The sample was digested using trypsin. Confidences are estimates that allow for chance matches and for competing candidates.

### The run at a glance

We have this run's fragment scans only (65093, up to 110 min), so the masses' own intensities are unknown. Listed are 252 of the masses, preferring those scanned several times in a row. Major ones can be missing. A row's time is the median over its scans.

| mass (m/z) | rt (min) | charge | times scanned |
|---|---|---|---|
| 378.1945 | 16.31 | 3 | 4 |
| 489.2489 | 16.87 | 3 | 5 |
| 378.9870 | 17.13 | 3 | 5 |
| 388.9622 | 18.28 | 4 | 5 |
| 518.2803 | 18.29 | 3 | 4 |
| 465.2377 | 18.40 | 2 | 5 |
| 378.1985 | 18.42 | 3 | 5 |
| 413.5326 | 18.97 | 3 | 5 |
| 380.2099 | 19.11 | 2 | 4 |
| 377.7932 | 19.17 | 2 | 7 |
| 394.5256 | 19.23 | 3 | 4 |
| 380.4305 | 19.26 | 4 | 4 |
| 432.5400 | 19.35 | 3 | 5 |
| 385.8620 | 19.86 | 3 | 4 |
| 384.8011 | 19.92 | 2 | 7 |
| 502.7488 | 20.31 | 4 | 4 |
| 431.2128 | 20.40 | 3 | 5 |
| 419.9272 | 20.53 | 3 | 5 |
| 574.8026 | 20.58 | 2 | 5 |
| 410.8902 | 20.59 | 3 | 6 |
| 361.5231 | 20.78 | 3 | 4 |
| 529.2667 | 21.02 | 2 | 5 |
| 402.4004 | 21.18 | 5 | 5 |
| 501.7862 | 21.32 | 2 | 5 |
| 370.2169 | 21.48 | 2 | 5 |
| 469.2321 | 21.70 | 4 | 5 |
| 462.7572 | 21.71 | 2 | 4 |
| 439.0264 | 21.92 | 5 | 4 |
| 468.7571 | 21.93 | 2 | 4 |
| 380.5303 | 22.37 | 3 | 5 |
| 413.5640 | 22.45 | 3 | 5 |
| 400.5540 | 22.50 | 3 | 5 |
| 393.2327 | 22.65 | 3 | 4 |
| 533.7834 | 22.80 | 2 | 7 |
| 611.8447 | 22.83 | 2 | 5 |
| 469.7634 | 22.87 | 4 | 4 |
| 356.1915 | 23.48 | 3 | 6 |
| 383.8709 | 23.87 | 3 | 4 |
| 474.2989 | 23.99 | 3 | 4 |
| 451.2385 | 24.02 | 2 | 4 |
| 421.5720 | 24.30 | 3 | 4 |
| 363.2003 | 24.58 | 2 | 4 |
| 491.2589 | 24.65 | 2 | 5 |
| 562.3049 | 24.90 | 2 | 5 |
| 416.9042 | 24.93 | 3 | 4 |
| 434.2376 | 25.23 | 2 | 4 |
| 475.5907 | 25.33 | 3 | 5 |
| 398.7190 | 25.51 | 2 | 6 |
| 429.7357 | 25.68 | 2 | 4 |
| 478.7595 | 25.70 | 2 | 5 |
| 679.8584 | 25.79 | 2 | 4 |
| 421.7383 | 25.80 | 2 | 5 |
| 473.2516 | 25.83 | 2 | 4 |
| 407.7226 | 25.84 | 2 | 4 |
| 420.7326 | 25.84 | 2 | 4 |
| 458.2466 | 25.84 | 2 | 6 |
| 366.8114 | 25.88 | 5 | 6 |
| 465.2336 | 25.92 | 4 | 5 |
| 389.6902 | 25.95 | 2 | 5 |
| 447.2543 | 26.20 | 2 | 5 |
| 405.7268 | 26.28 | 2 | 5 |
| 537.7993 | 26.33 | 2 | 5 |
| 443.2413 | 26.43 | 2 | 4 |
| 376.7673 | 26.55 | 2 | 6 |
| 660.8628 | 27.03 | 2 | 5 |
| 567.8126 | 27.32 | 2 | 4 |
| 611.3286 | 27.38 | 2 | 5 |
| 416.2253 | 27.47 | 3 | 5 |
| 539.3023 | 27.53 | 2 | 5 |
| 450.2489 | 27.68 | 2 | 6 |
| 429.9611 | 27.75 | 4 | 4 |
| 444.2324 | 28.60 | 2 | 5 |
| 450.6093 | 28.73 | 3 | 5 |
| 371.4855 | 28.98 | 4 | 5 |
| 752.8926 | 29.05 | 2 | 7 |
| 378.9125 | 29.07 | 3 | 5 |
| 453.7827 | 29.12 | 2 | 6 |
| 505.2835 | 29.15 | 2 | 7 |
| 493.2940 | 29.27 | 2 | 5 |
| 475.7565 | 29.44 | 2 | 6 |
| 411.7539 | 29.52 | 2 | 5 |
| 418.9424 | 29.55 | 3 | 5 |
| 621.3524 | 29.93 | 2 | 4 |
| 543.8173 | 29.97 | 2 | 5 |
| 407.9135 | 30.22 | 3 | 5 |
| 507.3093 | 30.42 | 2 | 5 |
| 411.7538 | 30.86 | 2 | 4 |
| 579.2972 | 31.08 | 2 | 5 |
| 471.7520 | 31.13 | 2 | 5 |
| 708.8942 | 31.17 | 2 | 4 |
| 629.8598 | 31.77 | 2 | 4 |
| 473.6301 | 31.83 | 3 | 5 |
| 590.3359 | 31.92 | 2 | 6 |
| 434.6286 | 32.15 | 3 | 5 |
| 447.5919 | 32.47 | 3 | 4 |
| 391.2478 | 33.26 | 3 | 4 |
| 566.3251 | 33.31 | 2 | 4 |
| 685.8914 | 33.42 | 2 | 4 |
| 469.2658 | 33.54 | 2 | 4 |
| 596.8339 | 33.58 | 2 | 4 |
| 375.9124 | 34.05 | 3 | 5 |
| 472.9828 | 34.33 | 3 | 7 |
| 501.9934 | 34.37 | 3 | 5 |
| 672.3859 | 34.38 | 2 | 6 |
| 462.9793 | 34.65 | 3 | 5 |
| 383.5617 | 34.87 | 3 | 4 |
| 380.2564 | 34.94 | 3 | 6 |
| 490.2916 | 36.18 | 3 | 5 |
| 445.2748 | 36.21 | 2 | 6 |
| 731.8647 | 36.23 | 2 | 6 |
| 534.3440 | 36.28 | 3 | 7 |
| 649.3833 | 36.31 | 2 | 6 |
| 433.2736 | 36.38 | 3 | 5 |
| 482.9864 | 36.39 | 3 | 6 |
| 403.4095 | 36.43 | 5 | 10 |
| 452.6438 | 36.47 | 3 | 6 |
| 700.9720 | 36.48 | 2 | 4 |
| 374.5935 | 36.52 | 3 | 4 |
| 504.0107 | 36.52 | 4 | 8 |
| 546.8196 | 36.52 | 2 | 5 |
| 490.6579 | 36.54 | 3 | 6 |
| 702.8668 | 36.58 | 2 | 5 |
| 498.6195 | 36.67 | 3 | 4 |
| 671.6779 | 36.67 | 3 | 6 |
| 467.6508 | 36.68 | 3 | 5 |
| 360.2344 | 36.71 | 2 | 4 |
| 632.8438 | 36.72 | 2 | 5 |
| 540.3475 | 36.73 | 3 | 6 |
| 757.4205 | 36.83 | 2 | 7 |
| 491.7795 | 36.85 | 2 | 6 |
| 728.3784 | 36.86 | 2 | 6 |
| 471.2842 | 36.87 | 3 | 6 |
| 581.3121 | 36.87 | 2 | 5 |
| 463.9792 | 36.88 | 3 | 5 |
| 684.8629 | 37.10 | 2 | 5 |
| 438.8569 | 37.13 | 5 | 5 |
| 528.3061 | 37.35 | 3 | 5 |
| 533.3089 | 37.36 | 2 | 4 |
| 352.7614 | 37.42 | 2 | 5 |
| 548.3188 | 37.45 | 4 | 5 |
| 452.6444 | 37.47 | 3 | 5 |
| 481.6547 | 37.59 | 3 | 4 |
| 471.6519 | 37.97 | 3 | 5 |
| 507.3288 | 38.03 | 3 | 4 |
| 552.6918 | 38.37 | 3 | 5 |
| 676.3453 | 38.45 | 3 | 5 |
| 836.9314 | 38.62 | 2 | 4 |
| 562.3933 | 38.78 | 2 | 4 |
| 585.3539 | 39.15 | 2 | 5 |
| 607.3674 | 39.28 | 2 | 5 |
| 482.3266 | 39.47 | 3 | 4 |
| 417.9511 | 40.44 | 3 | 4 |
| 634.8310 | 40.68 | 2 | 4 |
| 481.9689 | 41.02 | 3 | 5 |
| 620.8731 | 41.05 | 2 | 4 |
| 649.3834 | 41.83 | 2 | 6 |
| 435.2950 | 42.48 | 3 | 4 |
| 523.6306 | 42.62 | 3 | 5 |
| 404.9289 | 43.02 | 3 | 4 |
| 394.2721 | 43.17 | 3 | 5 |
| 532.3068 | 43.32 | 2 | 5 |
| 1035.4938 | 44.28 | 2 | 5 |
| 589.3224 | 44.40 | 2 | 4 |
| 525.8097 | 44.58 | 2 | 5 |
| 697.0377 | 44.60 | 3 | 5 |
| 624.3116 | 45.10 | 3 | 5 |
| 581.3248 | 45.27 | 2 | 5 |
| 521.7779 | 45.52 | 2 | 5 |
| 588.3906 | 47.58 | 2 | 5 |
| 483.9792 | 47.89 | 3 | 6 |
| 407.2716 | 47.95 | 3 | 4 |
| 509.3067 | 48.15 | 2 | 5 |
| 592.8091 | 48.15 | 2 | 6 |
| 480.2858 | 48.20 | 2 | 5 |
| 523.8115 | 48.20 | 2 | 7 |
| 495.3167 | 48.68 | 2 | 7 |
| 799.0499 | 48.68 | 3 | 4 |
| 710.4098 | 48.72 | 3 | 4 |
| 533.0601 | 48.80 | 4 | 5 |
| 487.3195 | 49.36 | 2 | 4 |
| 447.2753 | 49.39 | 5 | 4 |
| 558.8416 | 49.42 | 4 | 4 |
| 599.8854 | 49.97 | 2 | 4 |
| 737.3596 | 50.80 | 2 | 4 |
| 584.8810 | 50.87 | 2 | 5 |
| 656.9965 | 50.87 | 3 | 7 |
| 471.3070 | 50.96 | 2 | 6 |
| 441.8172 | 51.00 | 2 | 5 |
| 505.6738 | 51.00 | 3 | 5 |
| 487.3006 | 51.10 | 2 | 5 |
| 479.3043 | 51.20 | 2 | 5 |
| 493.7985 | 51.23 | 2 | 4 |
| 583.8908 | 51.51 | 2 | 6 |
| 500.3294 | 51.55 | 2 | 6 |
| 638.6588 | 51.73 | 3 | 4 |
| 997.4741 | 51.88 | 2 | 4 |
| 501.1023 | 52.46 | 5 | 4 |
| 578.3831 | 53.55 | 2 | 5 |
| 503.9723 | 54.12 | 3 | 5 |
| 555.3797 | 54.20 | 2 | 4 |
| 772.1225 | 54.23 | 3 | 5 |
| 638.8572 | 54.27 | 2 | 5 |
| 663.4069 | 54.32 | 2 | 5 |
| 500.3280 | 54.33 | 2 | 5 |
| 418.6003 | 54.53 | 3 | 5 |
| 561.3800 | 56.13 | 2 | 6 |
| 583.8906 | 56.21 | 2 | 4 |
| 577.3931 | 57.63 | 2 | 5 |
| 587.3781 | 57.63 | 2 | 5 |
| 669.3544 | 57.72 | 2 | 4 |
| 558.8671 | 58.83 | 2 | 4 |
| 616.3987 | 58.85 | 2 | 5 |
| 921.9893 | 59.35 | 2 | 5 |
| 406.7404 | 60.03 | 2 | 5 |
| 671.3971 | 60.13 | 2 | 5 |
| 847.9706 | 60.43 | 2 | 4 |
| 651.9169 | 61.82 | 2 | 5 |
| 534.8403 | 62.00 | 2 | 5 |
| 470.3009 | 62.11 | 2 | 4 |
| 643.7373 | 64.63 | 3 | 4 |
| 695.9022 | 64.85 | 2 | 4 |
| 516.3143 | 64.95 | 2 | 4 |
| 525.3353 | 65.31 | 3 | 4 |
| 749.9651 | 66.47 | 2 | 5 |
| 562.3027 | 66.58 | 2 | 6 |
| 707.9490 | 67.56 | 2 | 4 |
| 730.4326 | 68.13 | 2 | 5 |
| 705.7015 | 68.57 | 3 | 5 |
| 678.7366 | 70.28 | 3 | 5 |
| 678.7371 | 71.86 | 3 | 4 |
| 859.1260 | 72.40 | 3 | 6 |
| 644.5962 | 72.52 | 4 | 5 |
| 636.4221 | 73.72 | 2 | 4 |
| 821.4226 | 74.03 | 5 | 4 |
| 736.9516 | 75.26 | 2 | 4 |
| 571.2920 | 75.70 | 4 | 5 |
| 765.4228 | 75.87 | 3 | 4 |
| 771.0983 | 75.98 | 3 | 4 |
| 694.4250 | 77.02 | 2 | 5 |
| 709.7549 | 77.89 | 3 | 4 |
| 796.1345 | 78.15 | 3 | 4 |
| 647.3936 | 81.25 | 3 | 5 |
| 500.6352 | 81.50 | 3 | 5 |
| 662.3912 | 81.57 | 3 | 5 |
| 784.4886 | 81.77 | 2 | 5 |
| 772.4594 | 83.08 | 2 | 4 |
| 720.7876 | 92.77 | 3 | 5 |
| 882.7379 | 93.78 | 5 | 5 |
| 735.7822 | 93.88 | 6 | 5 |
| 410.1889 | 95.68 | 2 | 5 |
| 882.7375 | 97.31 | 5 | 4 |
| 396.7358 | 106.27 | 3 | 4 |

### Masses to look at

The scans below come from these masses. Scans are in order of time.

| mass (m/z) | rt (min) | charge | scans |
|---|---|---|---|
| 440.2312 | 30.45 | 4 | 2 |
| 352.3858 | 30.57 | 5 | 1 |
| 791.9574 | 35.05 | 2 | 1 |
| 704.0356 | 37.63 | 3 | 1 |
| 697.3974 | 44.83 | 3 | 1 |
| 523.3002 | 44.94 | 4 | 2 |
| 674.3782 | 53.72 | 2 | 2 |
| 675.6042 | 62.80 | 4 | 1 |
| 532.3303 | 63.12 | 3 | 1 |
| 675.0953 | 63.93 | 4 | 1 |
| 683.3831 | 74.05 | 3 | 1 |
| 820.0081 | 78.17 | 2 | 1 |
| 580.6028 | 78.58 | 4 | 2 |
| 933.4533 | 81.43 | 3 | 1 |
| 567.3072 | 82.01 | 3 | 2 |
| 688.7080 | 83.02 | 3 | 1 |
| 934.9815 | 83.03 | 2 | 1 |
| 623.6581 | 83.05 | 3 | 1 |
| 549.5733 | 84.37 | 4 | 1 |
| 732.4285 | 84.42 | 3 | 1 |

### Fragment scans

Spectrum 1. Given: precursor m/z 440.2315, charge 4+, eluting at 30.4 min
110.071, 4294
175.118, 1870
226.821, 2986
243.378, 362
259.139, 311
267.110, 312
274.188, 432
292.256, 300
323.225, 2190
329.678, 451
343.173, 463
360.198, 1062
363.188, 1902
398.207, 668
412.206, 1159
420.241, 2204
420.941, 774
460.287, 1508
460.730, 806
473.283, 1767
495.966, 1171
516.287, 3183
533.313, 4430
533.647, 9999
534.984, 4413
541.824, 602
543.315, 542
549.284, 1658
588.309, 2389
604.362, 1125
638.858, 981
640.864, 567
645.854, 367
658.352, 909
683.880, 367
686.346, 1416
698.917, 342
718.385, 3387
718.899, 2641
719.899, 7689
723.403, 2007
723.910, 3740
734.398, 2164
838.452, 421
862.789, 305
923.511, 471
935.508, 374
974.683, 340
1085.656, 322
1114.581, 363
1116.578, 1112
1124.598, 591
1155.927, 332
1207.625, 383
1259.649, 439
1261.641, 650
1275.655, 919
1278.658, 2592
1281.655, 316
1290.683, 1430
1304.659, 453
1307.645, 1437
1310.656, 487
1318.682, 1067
Hits:
1. [+304.2071]-DEHHPLHDLNAR: secure
Fragment matches: imm(H) (110.071) | y1 (175.118) | y3-NH3 (343.173) | y3 (360.198) | y6++ (363.188) | b4++ (412.206) | b1 (420.241) | b5++ (460.730) | y4 (473.283) | b2 (549.284) | y5 (588.309) | a3 (658.352) | b3 (686.346) | y7 (838.452) | y8 (935.508)

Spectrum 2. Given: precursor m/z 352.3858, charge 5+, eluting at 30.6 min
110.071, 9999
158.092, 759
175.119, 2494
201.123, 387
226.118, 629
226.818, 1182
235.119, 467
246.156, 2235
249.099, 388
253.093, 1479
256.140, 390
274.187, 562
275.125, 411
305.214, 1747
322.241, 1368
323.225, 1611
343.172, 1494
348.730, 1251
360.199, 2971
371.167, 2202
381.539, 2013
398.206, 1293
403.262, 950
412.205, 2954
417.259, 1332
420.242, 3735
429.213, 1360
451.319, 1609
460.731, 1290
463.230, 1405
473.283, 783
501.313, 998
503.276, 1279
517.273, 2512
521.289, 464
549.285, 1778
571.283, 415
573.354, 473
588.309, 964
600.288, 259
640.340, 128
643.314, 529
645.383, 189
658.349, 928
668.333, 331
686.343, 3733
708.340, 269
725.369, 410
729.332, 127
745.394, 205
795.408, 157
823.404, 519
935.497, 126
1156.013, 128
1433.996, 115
The same neutral mass as scan 1, at another charge and at about the same time. Shared peaks include scan 1's b3, b4++, b5++, y1, y3, y4, y5 and y8.
Hits:
1. [+304.2071]-DEHHPLHDLNAR: secure
Fragment matches: imm(H) (110.071) | y1-NH3 (158.092) | y1 (175.119) | HP internal (235.119) | y2 (246.156) | HD internal (253.093) | HH internal (275.125) | whole tag (305.214) | y3-NH3 (343.172) | y3 (360.199) | b4++ (412.205) | b1 (420.242) | b8+++ (429.213) | b5++ (460.731) | PLHD internal (463.230) | y4 (473.283) | b6++ (517.273) | a2 (521.289) | b2 (549.285) | y5-NH3 (571.283) | y5 (588.309) | b8++ (643.314) | a3 (658.349) | b3-H2O (668.333) | b3 (686.343) | y6-NH3 (708.340) | y6 (725.369) | a4 (795.408) | b4 (823.404) | y8 (935.497)

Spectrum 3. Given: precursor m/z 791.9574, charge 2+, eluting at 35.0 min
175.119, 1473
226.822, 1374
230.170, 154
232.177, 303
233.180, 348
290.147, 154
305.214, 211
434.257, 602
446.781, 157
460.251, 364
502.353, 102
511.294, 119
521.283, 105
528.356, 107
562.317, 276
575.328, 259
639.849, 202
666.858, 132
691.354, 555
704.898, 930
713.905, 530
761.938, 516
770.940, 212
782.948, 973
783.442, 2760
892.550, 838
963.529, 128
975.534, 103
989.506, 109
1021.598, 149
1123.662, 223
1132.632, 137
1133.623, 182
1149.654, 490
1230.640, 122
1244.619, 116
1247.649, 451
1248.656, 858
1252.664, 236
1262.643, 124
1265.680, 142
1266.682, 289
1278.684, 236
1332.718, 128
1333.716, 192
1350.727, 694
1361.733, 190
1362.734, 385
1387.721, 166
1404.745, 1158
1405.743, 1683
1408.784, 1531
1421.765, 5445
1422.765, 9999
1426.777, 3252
Hits:
1. [+304.2071]-EQEK[+304.2071]GLDR: secure
Fragment matches: y1 (175.119) | y2 (290.147) | whole tag (305.214) | b1 (434.257) | y5++ (446.781) | y4 (460.251) | y6++ (511.294) | b2 (562.317) | y7++ (575.328) | b3 (691.354) | b7++ (704.898) | p-H2O++ (782.948) | p-NH3++ (783.442) | y5 (892.550) | y6 (1021.598) | b4 (1123.662) | y7-NH3 (1132.632) | y7 (1149.654) | b7 (1408.784)

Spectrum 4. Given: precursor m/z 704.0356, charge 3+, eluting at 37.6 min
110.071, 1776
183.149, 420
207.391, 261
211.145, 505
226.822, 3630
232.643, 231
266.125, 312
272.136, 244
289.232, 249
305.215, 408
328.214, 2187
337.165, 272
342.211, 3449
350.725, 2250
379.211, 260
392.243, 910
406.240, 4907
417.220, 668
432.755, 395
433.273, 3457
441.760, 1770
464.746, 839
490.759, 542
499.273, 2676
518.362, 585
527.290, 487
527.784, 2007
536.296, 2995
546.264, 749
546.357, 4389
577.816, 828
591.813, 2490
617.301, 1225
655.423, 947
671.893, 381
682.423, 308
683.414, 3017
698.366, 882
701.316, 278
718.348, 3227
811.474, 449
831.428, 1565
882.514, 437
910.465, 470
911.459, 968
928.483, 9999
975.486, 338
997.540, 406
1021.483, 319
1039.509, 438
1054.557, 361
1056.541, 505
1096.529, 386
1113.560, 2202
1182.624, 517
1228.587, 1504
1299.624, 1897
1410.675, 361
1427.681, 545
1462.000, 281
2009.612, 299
Hits:
1. [+304.2071]-QIHQADGQPLTAEQNR: secure
Fragment matches: imm(H) (110.071) | PL-CO internal (183.149) | PL internal (211.145) | HQ internal (266.125) | y2-NH3 (272.136) | whole tag (305.215) | b3++ (342.211) | IHQ internal (379.211) | b4++ (406.240) | y3 (417.220) | b5-H2O++ (432.755) | b1 (433.273) | b5++ (441.760) | y8++ (464.746) | b6-NH3++ (490.759) | b6++ (499.273) | a2 (518.362) | b7++ (527.784) | y4 (546.264) | b2 (546.357) | b8++ (591.813) | y5 (617.301) | a3 (655.423) | b3 (683.414) | p-NH3+++ (698.366) | y6-NH3 (701.316) | y6 (718.348) | b4 (811.474) | y7 (831.428) | b5 (882.514) | y8-H2O (910.465) | y8 (928.483) | b6 (997.540) | y9-NH3 (1039.509) | b7 (1054.557) | y9 (1056.541) | y10-NH3 (1096.529) | y10 (1113.560) | b8 (1182.624) | y11 (1228.587) | y12 (1299.624) | y13 (1427.681)

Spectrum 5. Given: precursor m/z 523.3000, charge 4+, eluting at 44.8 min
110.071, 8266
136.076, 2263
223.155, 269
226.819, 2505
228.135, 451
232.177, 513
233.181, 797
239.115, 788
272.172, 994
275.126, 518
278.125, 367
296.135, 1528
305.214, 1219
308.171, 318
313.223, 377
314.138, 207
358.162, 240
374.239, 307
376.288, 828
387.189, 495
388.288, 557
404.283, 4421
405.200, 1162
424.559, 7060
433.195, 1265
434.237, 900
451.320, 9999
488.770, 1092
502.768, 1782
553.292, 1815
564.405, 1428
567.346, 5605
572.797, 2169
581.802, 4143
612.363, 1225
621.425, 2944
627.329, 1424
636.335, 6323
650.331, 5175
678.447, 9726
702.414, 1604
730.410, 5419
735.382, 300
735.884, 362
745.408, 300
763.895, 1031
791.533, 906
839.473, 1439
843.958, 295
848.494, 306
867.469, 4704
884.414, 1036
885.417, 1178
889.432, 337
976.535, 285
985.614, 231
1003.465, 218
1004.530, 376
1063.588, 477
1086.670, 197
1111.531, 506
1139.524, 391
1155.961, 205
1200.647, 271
Hits:
1. [+304.2071]-VYYHHTGHIGGIK[+304.2071]: secure
Fragment matches: imm(H) (110.071) | imm(Y) (136.076) | IGG internal (228.135) | HT internal (239.115) | HH internal (275.126) | HTG-H2O internal (278.125) | HTG internal (296.135) | whole tag (305.214) | GHI internal (308.171) | a1 (376.288) | b1 (404.283) | HHTG internal (433.195) | b4++ (434.237) | y1 (451.320) | b5++ (502.768) | b6++ (553.292) | y2 (564.405) | b2 (567.346) | b7-H2O++ (572.797) | b7++ (581.802) | y9++ (612.363) | y3 (621.425) | b8++ (650.331) | y4 (678.447) | a3 (702.414) | b3 (730.410) | b10++ (735.382) | b10++ M+1 (735.884) | b11++ (763.895) | y5 (791.533) | a4 (839.473) | y12++ (843.958) | b4 (867.469) | a5 (976.535) | y7 (985.614) | b5 (1004.530)

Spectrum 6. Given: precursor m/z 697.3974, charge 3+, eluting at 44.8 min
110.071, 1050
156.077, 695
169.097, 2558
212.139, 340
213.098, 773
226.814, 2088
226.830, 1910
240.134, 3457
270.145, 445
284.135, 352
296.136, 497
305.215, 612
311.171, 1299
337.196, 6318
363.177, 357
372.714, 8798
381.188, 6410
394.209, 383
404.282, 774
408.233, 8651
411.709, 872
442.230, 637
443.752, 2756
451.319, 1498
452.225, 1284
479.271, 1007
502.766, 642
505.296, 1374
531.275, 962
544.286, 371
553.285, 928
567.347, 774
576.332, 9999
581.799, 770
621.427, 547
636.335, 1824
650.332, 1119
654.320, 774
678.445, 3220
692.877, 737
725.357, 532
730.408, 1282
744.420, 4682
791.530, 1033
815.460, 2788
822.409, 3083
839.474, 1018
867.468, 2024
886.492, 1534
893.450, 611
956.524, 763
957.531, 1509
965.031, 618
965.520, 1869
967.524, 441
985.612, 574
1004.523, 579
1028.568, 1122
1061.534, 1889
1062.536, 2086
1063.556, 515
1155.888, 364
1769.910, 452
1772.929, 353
The same neutral mass as scan 5, in a different charge state and at about the same time. The peaks in common include that scan's b6++, b7++, b8++, y1, y3, y4, y5 and y7.
Hits:
1. [+304.2071]-VYYHHTGHIGGIK[+304.2071]: secure
Fragment matches: imm(H) (110.071) | whole tag (305.215) | b1 (404.282) | y1 (451.319) | b5++ (502.766) | b6-H2O++ (544.286) | b6++ (553.285) | b2 (567.347) | b7++ (581.799) | y3 (621.427) | b8++ (650.332) | y4 (678.445) | b3 (730.408) | y5 (791.530) | a4 (839.474) | b4 (867.468) | y7 (985.612) | b5 (1004.523)
Likely interfering peptide: [+304.2071]-EAAPAAAAAPAAPATTAPAGH, charge 3, m/z 697.04; its peaks: y1 (156.077) | y2 (213.098) | y3 (284.135) | y4 (381.188) | y5 (452.225) | b2 (505.296) | b3 (576.332) | y7 (654.320) | y8 (725.357) | b5 (744.420) | b6 (815.460) | y9 (822.409) | b7 (886.492) | y10 (893.450) | b8 (957.531) | b9 (1028.568) | y12 (1061.534)

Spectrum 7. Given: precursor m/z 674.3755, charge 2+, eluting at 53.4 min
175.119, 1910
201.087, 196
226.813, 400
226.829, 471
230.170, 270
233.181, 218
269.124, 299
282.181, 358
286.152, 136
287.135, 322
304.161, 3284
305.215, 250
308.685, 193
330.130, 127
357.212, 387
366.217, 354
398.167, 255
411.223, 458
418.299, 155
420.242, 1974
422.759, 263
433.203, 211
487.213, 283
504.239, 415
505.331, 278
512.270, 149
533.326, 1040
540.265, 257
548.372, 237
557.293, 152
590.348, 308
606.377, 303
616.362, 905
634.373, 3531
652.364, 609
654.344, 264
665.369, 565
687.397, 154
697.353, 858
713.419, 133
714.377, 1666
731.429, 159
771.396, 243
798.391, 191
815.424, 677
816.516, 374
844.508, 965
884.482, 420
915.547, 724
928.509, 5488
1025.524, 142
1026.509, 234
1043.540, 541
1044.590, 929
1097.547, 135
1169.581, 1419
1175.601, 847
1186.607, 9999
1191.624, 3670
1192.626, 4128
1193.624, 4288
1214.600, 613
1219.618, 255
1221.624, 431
Hits:
1. [+304.2071]-DLTPIAEER: secure
Fragment matches: y1 (175.119) | AE internal (201.087) | PIA internal (282.181) | y2-H2O (286.152) | y2-NH3 (287.135) | y2 (304.161) | whole tag (305.215) | AEE internal (330.130) | PIAE internal (411.223) | b1 (420.242) | y3 (433.203) | y4-NH3 (487.213) | y4 (504.239) | a2 (505.331) | b2 (533.326) | PIAEE internal (540.265) | a3 (606.377) | b3-H2O (616.362) | b3 (634.373) | p-H2O++ (665.369) | y6-NH3 (697.353) | b4-H2O (713.419) | y6 (714.377) | b4 (731.429) | y7-NH3 (798.391) | y7 (815.424) | a5 (816.516) | b5 (844.508) | b6 (915.547) | y8 (928.509) | b7 (1044.590)

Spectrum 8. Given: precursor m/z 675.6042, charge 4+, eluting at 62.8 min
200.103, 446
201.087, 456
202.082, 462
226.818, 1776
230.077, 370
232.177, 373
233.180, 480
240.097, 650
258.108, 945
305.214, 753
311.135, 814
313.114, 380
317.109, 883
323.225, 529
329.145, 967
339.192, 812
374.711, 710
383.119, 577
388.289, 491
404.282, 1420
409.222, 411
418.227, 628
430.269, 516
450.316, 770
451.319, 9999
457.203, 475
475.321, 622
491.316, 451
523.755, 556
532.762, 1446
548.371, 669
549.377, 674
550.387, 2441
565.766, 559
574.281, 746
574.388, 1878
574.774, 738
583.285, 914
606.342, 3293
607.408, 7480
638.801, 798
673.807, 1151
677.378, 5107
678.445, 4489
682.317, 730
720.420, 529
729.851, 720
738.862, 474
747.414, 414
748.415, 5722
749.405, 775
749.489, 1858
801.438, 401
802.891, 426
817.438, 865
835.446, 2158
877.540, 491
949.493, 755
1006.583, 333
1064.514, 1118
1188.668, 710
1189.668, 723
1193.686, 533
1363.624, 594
Hits:
1. [+304.2071]-VSDAASNDTESLAGAEQAAGVK[+304.2071]: secure
Fragment matches: QA internal (200.103) | AE internal (201.087) | SN internal (202.082) | ND internal (230.077) | EQ-H2O internal (240.097) | EQ internal (258.108) | whole tag (305.214) | AEQ-H2O internal (311.135) | SND internal (317.109) | AEQ internal (329.145) | b1 (404.282) | y1 (451.319) | b2 (491.316) | y2 (550.387) | b3 (606.342) | y3 (607.408) | b4 (677.378) | y4 (678.445) | a5 (720.420) | b5 (748.415) | y5 (749.489) | b6-H2O (817.438) | b6 (835.446) | y6 (877.540) | b7 (949.493) | y7 (1006.583) | b8 (1064.514) | b11-H2O (1363.624)

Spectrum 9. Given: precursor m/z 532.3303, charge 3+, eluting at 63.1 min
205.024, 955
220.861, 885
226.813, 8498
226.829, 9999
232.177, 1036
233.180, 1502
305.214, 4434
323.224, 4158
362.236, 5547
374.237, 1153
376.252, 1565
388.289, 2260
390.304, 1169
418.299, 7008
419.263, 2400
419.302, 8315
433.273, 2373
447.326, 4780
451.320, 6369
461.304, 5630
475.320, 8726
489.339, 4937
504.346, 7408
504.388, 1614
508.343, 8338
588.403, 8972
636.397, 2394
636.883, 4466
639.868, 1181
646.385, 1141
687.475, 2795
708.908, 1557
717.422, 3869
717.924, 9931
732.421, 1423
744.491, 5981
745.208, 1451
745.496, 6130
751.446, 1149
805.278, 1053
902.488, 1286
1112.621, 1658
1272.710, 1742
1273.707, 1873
Hits: not identified

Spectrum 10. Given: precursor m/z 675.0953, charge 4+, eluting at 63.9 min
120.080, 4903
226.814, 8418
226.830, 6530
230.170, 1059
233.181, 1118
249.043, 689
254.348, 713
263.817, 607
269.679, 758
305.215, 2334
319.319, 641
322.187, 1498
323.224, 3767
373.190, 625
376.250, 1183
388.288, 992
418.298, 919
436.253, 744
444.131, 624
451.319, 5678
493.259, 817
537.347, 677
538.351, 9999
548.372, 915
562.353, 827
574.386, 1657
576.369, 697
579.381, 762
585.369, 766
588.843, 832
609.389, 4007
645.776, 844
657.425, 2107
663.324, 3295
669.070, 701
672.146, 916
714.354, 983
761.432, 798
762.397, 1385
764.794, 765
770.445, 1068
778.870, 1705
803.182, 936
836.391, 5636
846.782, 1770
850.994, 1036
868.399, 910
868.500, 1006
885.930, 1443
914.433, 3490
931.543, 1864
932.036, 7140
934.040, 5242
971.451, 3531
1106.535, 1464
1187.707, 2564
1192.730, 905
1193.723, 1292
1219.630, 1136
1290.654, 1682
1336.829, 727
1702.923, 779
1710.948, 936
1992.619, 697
Hits:
1. [+304.2071]-DQDVTDQIAHEDVGNFASK[+304.2071]: secure
Fragment matches: imm(F) (120.080) | y2++ (269.679) | whole tag (305.215) | IAH internal (322.187) | y1 (451.319) | y2 (538.351) | y3 (609.389) | b3 (663.324) | b10++ (714.354) | b4 (762.397) | b11++ (778.870) | b12++ (836.391) | b13++ (885.930) | b14++ (914.433) | b15++ (971.451) | b7 (1106.535) | b8 (1219.630) | b9 (1290.654)

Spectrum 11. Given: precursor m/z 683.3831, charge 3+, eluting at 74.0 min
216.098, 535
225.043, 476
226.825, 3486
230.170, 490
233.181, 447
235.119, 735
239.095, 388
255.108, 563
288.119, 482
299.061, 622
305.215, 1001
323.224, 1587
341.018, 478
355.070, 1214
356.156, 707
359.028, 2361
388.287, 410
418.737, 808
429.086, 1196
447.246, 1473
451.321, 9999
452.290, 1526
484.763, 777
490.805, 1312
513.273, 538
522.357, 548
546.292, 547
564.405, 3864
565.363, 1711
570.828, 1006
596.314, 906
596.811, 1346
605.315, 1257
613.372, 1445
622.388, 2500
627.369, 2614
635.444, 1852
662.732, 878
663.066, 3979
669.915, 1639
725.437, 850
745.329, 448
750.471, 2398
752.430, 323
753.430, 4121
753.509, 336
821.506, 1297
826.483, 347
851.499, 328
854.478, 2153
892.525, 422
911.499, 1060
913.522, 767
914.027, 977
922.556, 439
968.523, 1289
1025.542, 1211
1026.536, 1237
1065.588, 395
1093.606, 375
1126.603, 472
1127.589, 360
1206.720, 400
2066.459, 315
Hits:
1. [+304.2071]-FIGMTGGGTTADAIK[+304.2071]: secure
Fragment matches: TGG internal (216.098) | TAD internal (288.119) | whole tag (305.215) | y1 (451.321) | y2 (564.405) | b2 (565.363) | b3 (622.388) | y3 (635.444) | a4 (725.437) | y4 (750.471) | b4 (753.430) | y5 (821.506) | a5 (826.483) | b5 (854.478) | b6 (911.499) | y6 (922.556) | b7 (968.523) | b8 (1025.542) | b8 M+1 (1026.536)

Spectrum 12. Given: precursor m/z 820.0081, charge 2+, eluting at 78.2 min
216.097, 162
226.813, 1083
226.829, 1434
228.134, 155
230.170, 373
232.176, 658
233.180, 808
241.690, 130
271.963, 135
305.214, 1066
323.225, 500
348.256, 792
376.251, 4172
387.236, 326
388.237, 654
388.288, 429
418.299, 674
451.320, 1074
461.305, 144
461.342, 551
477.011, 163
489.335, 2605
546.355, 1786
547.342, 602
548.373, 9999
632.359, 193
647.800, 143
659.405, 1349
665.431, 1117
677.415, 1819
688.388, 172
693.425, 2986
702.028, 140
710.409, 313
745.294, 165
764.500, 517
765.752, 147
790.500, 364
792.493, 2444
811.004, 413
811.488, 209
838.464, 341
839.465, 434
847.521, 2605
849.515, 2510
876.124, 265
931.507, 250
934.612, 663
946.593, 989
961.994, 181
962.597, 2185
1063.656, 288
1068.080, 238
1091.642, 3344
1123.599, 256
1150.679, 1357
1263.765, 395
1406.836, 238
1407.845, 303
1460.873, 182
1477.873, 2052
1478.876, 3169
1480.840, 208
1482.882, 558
Hits:
1. [+304.2071]-AIGFVGIEPK[+304.2071]: secure
Fragment matches: whole tag (305.214) | a1 (348.256) | b1 (376.251) | y1 (451.320) | a2 (461.342) | b2 (489.335) | b3 (546.355) | y2 (548.373) | y3-H2O (659.405) | a4 (665.431) | y3 (677.415) | b4 (693.425) | a5 (764.500) | y4 (790.500) | b5 (792.493) | p-H2O++ (811.004) | p-NH3++ (811.488) | y5 (847.521) | b6 (849.515) | y6 (946.593) | b7 (962.597) | b8 (1091.642) | y8 (1150.679) | y9 (1263.765)

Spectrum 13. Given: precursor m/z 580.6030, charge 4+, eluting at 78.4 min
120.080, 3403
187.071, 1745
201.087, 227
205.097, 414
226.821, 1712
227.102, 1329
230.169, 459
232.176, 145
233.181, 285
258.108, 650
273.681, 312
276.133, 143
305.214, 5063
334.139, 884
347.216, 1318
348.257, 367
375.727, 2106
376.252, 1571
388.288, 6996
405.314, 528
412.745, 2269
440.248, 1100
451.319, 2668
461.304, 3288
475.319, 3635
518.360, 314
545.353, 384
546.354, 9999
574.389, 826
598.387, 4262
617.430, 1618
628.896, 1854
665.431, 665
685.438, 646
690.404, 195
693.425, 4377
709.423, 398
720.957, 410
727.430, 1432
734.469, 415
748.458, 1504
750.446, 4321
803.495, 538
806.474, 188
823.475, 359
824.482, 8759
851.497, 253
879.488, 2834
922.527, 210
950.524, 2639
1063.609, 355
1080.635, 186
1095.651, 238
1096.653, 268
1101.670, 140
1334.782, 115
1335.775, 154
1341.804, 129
Hits:
1. [+304.2071]-AVAFGEALK[+304.2071]PEFK[+304.2071]: secure
Fragment matches: imm(F) (120.080) | GE internal (187.071) | EA internal (201.087) | FG internal (205.097) | PE internal (227.102) | GEA internal (258.108) | AFG internal (276.133) | whole tag (305.214) | FGE internal (334.139) | a1 (348.257) | b1 (376.252) | y4++ (412.745) | y1 (451.319) | b2 (475.319) | a3 (518.360) | b3 (546.354) | y2 (598.387) | ALK[+304.2071] internal (617.430) | y5++ (628.896) | a4 (665.431) | y6++ (685.438) | b4 (693.425) | y3-H2O (709.423) | y7++ (720.957) | y3 (727.430) | b9++ (748.458) | b5 (750.446) | y4-H2O (806.474) | y4 (824.482) | a6 (851.497) | b6 (879.488) | a7 (922.527) | b7 (950.524) | b8 (1063.609)

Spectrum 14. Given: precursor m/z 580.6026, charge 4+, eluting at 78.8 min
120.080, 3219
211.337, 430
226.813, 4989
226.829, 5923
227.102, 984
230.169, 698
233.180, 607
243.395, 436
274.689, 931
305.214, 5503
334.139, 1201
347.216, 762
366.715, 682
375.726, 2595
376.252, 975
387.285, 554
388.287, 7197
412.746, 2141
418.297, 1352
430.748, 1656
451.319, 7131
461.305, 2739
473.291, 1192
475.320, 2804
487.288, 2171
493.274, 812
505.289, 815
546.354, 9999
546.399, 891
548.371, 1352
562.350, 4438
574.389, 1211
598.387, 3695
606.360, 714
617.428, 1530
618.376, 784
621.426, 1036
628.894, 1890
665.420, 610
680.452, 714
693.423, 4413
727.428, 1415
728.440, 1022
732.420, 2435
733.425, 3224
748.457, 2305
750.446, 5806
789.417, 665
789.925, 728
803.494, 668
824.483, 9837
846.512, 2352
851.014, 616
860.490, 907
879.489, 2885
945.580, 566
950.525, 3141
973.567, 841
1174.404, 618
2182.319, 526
The same precursor as scan 13 and at about the same time. Shared peaks include that scan's b7, b9++, y1, y2, y3, y4, y4++ and y5++.
Hits:
1. [+304.2071]-AVAFGEALK[+304.2071]PEFK[+304.2071]: secure
Fragment matches: imm(F) (120.080) | PE internal (227.102) | whole tag (305.214) | FGE internal (334.139) | b1 (376.252) | y4++ (412.746) | y1 (451.319) | b2 (475.320) | b3 (546.354) | y2 (598.387) | ALK[+304.2071] internal (617.428) | y5++ (628.894) | b4 (693.423) | y3 (727.428) | b9++ (748.457) | b5 (750.446) | y4 (824.483) | b6 (879.489) | b7 (950.525)

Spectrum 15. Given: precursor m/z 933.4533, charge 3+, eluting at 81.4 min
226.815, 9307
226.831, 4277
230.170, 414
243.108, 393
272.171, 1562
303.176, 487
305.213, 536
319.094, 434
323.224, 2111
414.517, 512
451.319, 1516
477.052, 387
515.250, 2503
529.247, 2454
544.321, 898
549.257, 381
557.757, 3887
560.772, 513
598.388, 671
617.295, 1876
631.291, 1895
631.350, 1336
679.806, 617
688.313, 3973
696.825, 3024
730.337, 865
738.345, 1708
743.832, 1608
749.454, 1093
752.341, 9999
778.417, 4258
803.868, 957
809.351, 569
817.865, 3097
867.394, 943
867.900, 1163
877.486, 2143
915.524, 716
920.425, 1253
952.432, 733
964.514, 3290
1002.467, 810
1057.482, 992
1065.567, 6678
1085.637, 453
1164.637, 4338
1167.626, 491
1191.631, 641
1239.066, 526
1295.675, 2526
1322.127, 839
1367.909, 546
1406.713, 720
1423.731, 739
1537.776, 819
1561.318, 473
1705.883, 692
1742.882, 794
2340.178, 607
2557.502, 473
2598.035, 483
Hits:
1. [+304.2071]-TN[-17.0265]GTGSDHGFNQMVTSVFSGAIQR: favoured
Fragment matches: NQ internal (243.108) | y2 (303.176) | whole tag (305.213) | b8++ (529.247) | y5 (544.321) | b9++ (557.757) | b10++ (631.291) | y6 (631.350) | b11++ (688.313) | b12-NH3++ (743.832) | b12++ (752.341) | y7 (778.417) | b13-NH3++ (809.351) | b13++ (817.865) | b14++ (867.394) | b14++ M+1 (867.900) | y8 (877.486) | b7 (920.425) | b16-H2O++ (952.432) | y9 (964.514) | b8 (1057.482) | y10 (1065.567) | y11 (1164.637) | y12 (1295.675) | y13-NH3 (1406.713) | y13 (1423.731) | y14 (1537.776)

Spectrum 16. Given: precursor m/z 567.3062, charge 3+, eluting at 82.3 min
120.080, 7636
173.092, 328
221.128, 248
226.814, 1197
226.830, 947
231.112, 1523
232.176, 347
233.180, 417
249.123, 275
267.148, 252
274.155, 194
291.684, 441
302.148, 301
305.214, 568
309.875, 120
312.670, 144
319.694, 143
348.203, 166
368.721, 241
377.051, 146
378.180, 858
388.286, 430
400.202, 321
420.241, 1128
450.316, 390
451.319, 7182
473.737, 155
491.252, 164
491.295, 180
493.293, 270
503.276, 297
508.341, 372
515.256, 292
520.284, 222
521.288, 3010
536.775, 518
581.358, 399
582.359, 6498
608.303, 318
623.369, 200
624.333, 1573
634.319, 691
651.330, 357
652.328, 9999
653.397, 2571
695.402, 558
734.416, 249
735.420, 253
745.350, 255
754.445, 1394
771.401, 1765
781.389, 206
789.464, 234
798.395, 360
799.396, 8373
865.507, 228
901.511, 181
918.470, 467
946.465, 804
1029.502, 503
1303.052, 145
Hits:
1. [+304.2071]-DTMFFTAMK[+304.2071]: secure
Fragment matches: imm(F) (120.080) | TA internal (173.092) | FT-CO internal (221.128) | FT-H2O internal (231.112) | FT internal (249.123) | y2++ (291.684) | whole tag (305.214) | y4-H2O++ (368.721) | b1 (420.241) | y1 (451.319) | a2 (493.293) | b2-H2O (503.276) | b2 (521.288) | y2 (582.359) | a3 (624.333) | b3-H2O (634.319) | b3 (652.328) | y3 (653.397) | y4 (754.445) | a4 (771.401) | b4-H2O (781.389) | b4 (799.396) | y5 (901.511) | a5 (918.470) | b5 (946.465) | b6-H2O (1029.502)

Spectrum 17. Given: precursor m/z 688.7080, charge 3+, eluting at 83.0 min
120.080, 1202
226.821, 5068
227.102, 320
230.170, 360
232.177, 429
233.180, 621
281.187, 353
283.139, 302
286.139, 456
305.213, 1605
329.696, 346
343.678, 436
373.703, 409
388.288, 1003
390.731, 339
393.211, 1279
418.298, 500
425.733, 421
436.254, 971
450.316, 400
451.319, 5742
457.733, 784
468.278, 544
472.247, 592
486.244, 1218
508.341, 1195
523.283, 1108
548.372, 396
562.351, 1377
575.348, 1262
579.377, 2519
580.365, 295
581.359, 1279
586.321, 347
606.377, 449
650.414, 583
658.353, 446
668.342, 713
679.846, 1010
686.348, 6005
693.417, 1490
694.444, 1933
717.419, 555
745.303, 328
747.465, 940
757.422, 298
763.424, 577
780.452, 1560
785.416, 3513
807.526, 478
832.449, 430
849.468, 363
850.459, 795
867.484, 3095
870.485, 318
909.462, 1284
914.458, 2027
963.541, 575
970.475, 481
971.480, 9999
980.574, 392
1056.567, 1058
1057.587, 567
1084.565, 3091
Hits:
1. [+304.2071]-MSYVEGLLSSNQK[+304.2071]: probable
Fragment matches: VEG internal (286.139) | whole tag (305.213) | y4++ (390.731) | y5-NH3++ (425.733) | b1 (436.254) | y1 (451.319) | b2 (523.283) | y2-NH3 (562.351) | y2 (579.377) | a3 (658.353) | b3-H2O (668.342) | b3 (686.348) | y3 (693.417) | a4 (757.422) | y4-NH3 (763.424) | y4 (780.452) | b4 (785.416) | y5-H2O (849.468) | y5-NH3 (850.459) | y5 (867.484) | b5 (914.458) | y6-NH3 (963.541) | b6 (971.480) | y6 (980.574) | a7 (1056.567) | b7 (1084.565)

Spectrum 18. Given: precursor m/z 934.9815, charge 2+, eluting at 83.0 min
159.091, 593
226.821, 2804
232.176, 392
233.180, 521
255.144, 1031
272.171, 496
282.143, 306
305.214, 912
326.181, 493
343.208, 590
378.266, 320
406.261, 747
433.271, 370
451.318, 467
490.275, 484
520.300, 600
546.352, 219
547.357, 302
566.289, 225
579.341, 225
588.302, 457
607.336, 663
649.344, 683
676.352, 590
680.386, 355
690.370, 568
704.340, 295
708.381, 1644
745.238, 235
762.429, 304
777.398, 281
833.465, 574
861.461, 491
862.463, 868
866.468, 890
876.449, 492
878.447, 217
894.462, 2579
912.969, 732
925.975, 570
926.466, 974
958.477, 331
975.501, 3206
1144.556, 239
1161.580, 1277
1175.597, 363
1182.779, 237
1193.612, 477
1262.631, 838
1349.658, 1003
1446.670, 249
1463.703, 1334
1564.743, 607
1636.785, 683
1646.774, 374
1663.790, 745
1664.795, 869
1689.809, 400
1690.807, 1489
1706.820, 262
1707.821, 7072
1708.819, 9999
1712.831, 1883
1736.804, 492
Hits:
1. [+304.2071]-TNSTWPTTWFAPR: secure
Fragment matches: imm(W) (159.091) | y2-NH3 (255.144) | y2 (272.171) | whole tag (305.214) | y3-NH3 (326.181) | y3 (343.208) | a1 (378.266) | b1 (406.261) | y4 (490.275) | b2 (520.300) | a3 (579.341) | b3 (607.336) | y5 (676.352) | a4 (680.386) | b4-H2O (690.370) | PTTWFA internal (704.340) | b4 (708.381) | y6 (777.398) | a5 (866.468) | b5-H2O (876.449) | y7 (878.447) | b5 (894.462) | p-H2O++ (925.975) | p-NH3++ (926.466) | y8-NH3 (958.477) | y8 (975.501) | y9-NH3 (1144.556) | y9 (1161.580) | b8-H2O (1175.597) | b8 (1193.612) | y10 (1262.631) | y11 (1349.658) | y12-NH3 (1446.670) | y12 (1463.703)

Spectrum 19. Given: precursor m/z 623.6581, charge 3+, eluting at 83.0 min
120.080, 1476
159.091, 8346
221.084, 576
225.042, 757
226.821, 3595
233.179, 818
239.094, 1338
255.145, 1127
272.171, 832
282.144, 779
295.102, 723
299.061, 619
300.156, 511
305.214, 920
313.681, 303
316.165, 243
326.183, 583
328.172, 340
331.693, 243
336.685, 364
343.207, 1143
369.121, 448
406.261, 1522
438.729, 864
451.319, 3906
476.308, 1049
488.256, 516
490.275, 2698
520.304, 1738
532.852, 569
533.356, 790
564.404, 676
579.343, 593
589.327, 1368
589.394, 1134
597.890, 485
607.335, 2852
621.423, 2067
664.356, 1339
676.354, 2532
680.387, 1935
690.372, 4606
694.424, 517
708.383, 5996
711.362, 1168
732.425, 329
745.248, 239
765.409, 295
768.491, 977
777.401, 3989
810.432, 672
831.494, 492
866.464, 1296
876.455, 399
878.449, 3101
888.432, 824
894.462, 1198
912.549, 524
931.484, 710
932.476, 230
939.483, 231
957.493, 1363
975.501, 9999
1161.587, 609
The same neutral mass as scan 18, at another charge and at about the same time. Recurring here: scan 18's y2, y3, y4, y5, y6, y7, y8 and y9.
Hits:
1. [+304.2071]-TNSTWPTTWFAPR: secure
Fragment matches: imm(F) (120.080) | imm(W) (159.091) | y2-NH3 (255.145) | y2 (272.171) | PTT-H2O internal (282.144) | PTT internal (300.156) | whole tag (305.214) | FAP internal (316.165) | y3-NH3 (326.183) | y3 (343.207) | b1 (406.261) | y8++ (488.256) | y4 (490.275) | b2 (520.304) | a3 (579.343) | b3-H2O (589.327) | b3 (607.335) | y5 (676.354) | a4 (680.387) | b4-H2O (690.372) | b4 (708.383) | y6 (777.401) | a5 (866.464) | b5-H2O (876.455) | y7 (878.449) | b5 (894.462) | y8-H2O (957.493) | y8 (975.501) | y9 (1161.587)

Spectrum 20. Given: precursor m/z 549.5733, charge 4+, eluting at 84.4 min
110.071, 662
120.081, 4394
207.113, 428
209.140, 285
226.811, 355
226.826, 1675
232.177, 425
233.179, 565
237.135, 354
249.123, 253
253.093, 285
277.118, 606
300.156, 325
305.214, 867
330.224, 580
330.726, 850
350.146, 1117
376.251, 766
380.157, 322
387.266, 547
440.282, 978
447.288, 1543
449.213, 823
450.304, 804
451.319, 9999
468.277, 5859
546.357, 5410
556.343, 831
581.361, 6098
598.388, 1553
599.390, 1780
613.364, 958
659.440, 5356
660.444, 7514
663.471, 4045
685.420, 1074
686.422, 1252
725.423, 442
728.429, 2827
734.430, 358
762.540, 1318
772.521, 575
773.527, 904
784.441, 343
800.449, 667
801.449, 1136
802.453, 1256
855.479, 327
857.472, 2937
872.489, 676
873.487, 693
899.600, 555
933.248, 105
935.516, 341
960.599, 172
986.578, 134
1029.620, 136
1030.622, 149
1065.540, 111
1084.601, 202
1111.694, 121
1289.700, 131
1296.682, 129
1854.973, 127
Hits:
1. [+304.2071]-YIFELNPDHVLVK[+304.2071]: secure
Fragment matches: imm(H) (110.071) | imm(F) (120.081) | HV-CO internal (209.140) | HV internal (237.135) | FE-CO internal (249.123) | DH internal (253.093) | FE internal (277.118) | whole tag (305.214) | PDH internal (350.146) | a1 (440.282) | PDHV internal (449.213) | y5++ (450.304) | y1 (451.319) | b1 (468.277) | y7++ (556.343) | b2 (581.361) | y8++ (613.364) | y3 (663.471) | y10-H2O++ (725.423) | b3 (728.429) | y10++ (734.430) | y4 (762.540) | b4 (857.472) | y5 (899.600) | b6 (1084.601) | b8 (1296.682)

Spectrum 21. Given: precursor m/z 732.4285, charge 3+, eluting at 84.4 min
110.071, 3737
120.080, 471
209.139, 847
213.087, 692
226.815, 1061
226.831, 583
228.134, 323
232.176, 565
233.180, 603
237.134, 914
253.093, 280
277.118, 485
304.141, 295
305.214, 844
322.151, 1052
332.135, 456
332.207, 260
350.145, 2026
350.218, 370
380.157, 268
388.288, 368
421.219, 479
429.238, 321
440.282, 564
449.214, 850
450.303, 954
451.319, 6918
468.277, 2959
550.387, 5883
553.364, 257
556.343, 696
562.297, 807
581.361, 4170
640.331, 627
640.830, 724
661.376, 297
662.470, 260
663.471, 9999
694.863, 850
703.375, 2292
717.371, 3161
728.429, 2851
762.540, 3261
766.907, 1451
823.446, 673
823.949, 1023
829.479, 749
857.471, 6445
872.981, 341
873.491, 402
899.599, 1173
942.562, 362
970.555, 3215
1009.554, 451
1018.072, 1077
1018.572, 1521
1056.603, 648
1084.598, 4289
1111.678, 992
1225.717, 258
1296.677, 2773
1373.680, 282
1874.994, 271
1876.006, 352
The same neutral mass as scan 20, at another charge and at about the same time. Shared peaks include that scan's b6, b8, y1, y3, y4, y5, y5++ and y7++.
Hits:
1. [+304.2071]-YIFELNPDHVLVK[+304.2071]: secure
Fragment matches: imm(H) (110.071) | imm(F) (120.080) | HV-CO internal (209.139) | PD internal (213.087) | LN internal (228.134) | HV internal (237.134) | DH internal (253.093) | FE internal (277.118) | whole tag (305.214) | PDH internal (350.145) | HVL internal (350.218) | a1 (440.282) | PDHV internal (449.214) | y5++ (450.303) | y1 (451.319) | b1 (468.277) | y2 (550.387) | a2 (553.364) | y7++ (556.343) | PDHVL internal (562.297) | b2 (581.361) | y3 (663.471) | b9++ (717.371) | b3 (728.429) | y4 (762.540) | b10++ (766.907) | b11++ (823.446) | b11++ M+1 (823.949) | a4 (829.479) | b4 (857.471) | b12++ (872.981) | b12++ M+1 (873.491) | y5 (899.599) | a5 (942.562) | b5 (970.555) | a6 (1056.603) | b6 (1084.598) | y7 (1111.678) | y8 (1225.717) | b8 (1296.677)

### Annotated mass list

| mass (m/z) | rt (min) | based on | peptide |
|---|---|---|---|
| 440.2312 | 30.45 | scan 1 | [+304.2071]-DEHHPLHDLNAR |
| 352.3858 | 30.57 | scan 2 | [+304.2071]-DEHHPLHDLNAR |
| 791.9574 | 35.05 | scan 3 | [+304.2071]-EQEK[+304.2071]GLDR |
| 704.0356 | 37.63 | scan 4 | [+304.2071]-QIHQADGQPLTAEQNR |
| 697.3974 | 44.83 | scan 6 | [+304.2071]-VYYHHTGHIGGIK[+304.2071] |
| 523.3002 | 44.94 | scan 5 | [+304.2071]-VYYHHTGHIGGIK[+304.2071] |
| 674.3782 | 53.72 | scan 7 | [+304.2071]-DLTPIAEER |
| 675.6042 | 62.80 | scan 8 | [+304.2071]-VSDAASNDTESLAGAEQAAGVK[+304.2071] |
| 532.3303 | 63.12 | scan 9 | unassigned |
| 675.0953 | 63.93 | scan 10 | [+304.2071]-DQDVTDQIAHEDVGNFASK[+304.2071] |
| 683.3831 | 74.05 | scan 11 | [+304.2071]-FIGMTGGGTTADAIK[+304.2071] |
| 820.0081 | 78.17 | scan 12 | [+304.2071]-AIGFVGIEPK[+304.2071] |
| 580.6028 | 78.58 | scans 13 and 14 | [+304.2071]-AVAFGEALK[+304.2071]PEFK[+304.2071] |
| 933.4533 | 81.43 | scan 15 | [+304.2071]-TN[-17.0265]GTGSDHGFNQMVTSVFSGAIQR (uncertain) |
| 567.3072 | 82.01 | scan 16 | [+304.2071]-DTMFFTAMK[+304.2071] |
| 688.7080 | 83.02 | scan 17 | [+304.2071]-MSYVEGLLSSNQK[+304.2071] |
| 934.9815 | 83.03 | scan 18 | [+304.2071]-TNSTWPTTWFAPR |
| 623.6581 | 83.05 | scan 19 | [+304.2071]-TNSTWPTTWFAPR |
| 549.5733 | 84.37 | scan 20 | [+304.2071]-YIFELNPDHVLVK[+304.2071] |
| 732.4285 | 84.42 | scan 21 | [+304.2071]-YIFELNPDHVLVK[+304.2071] |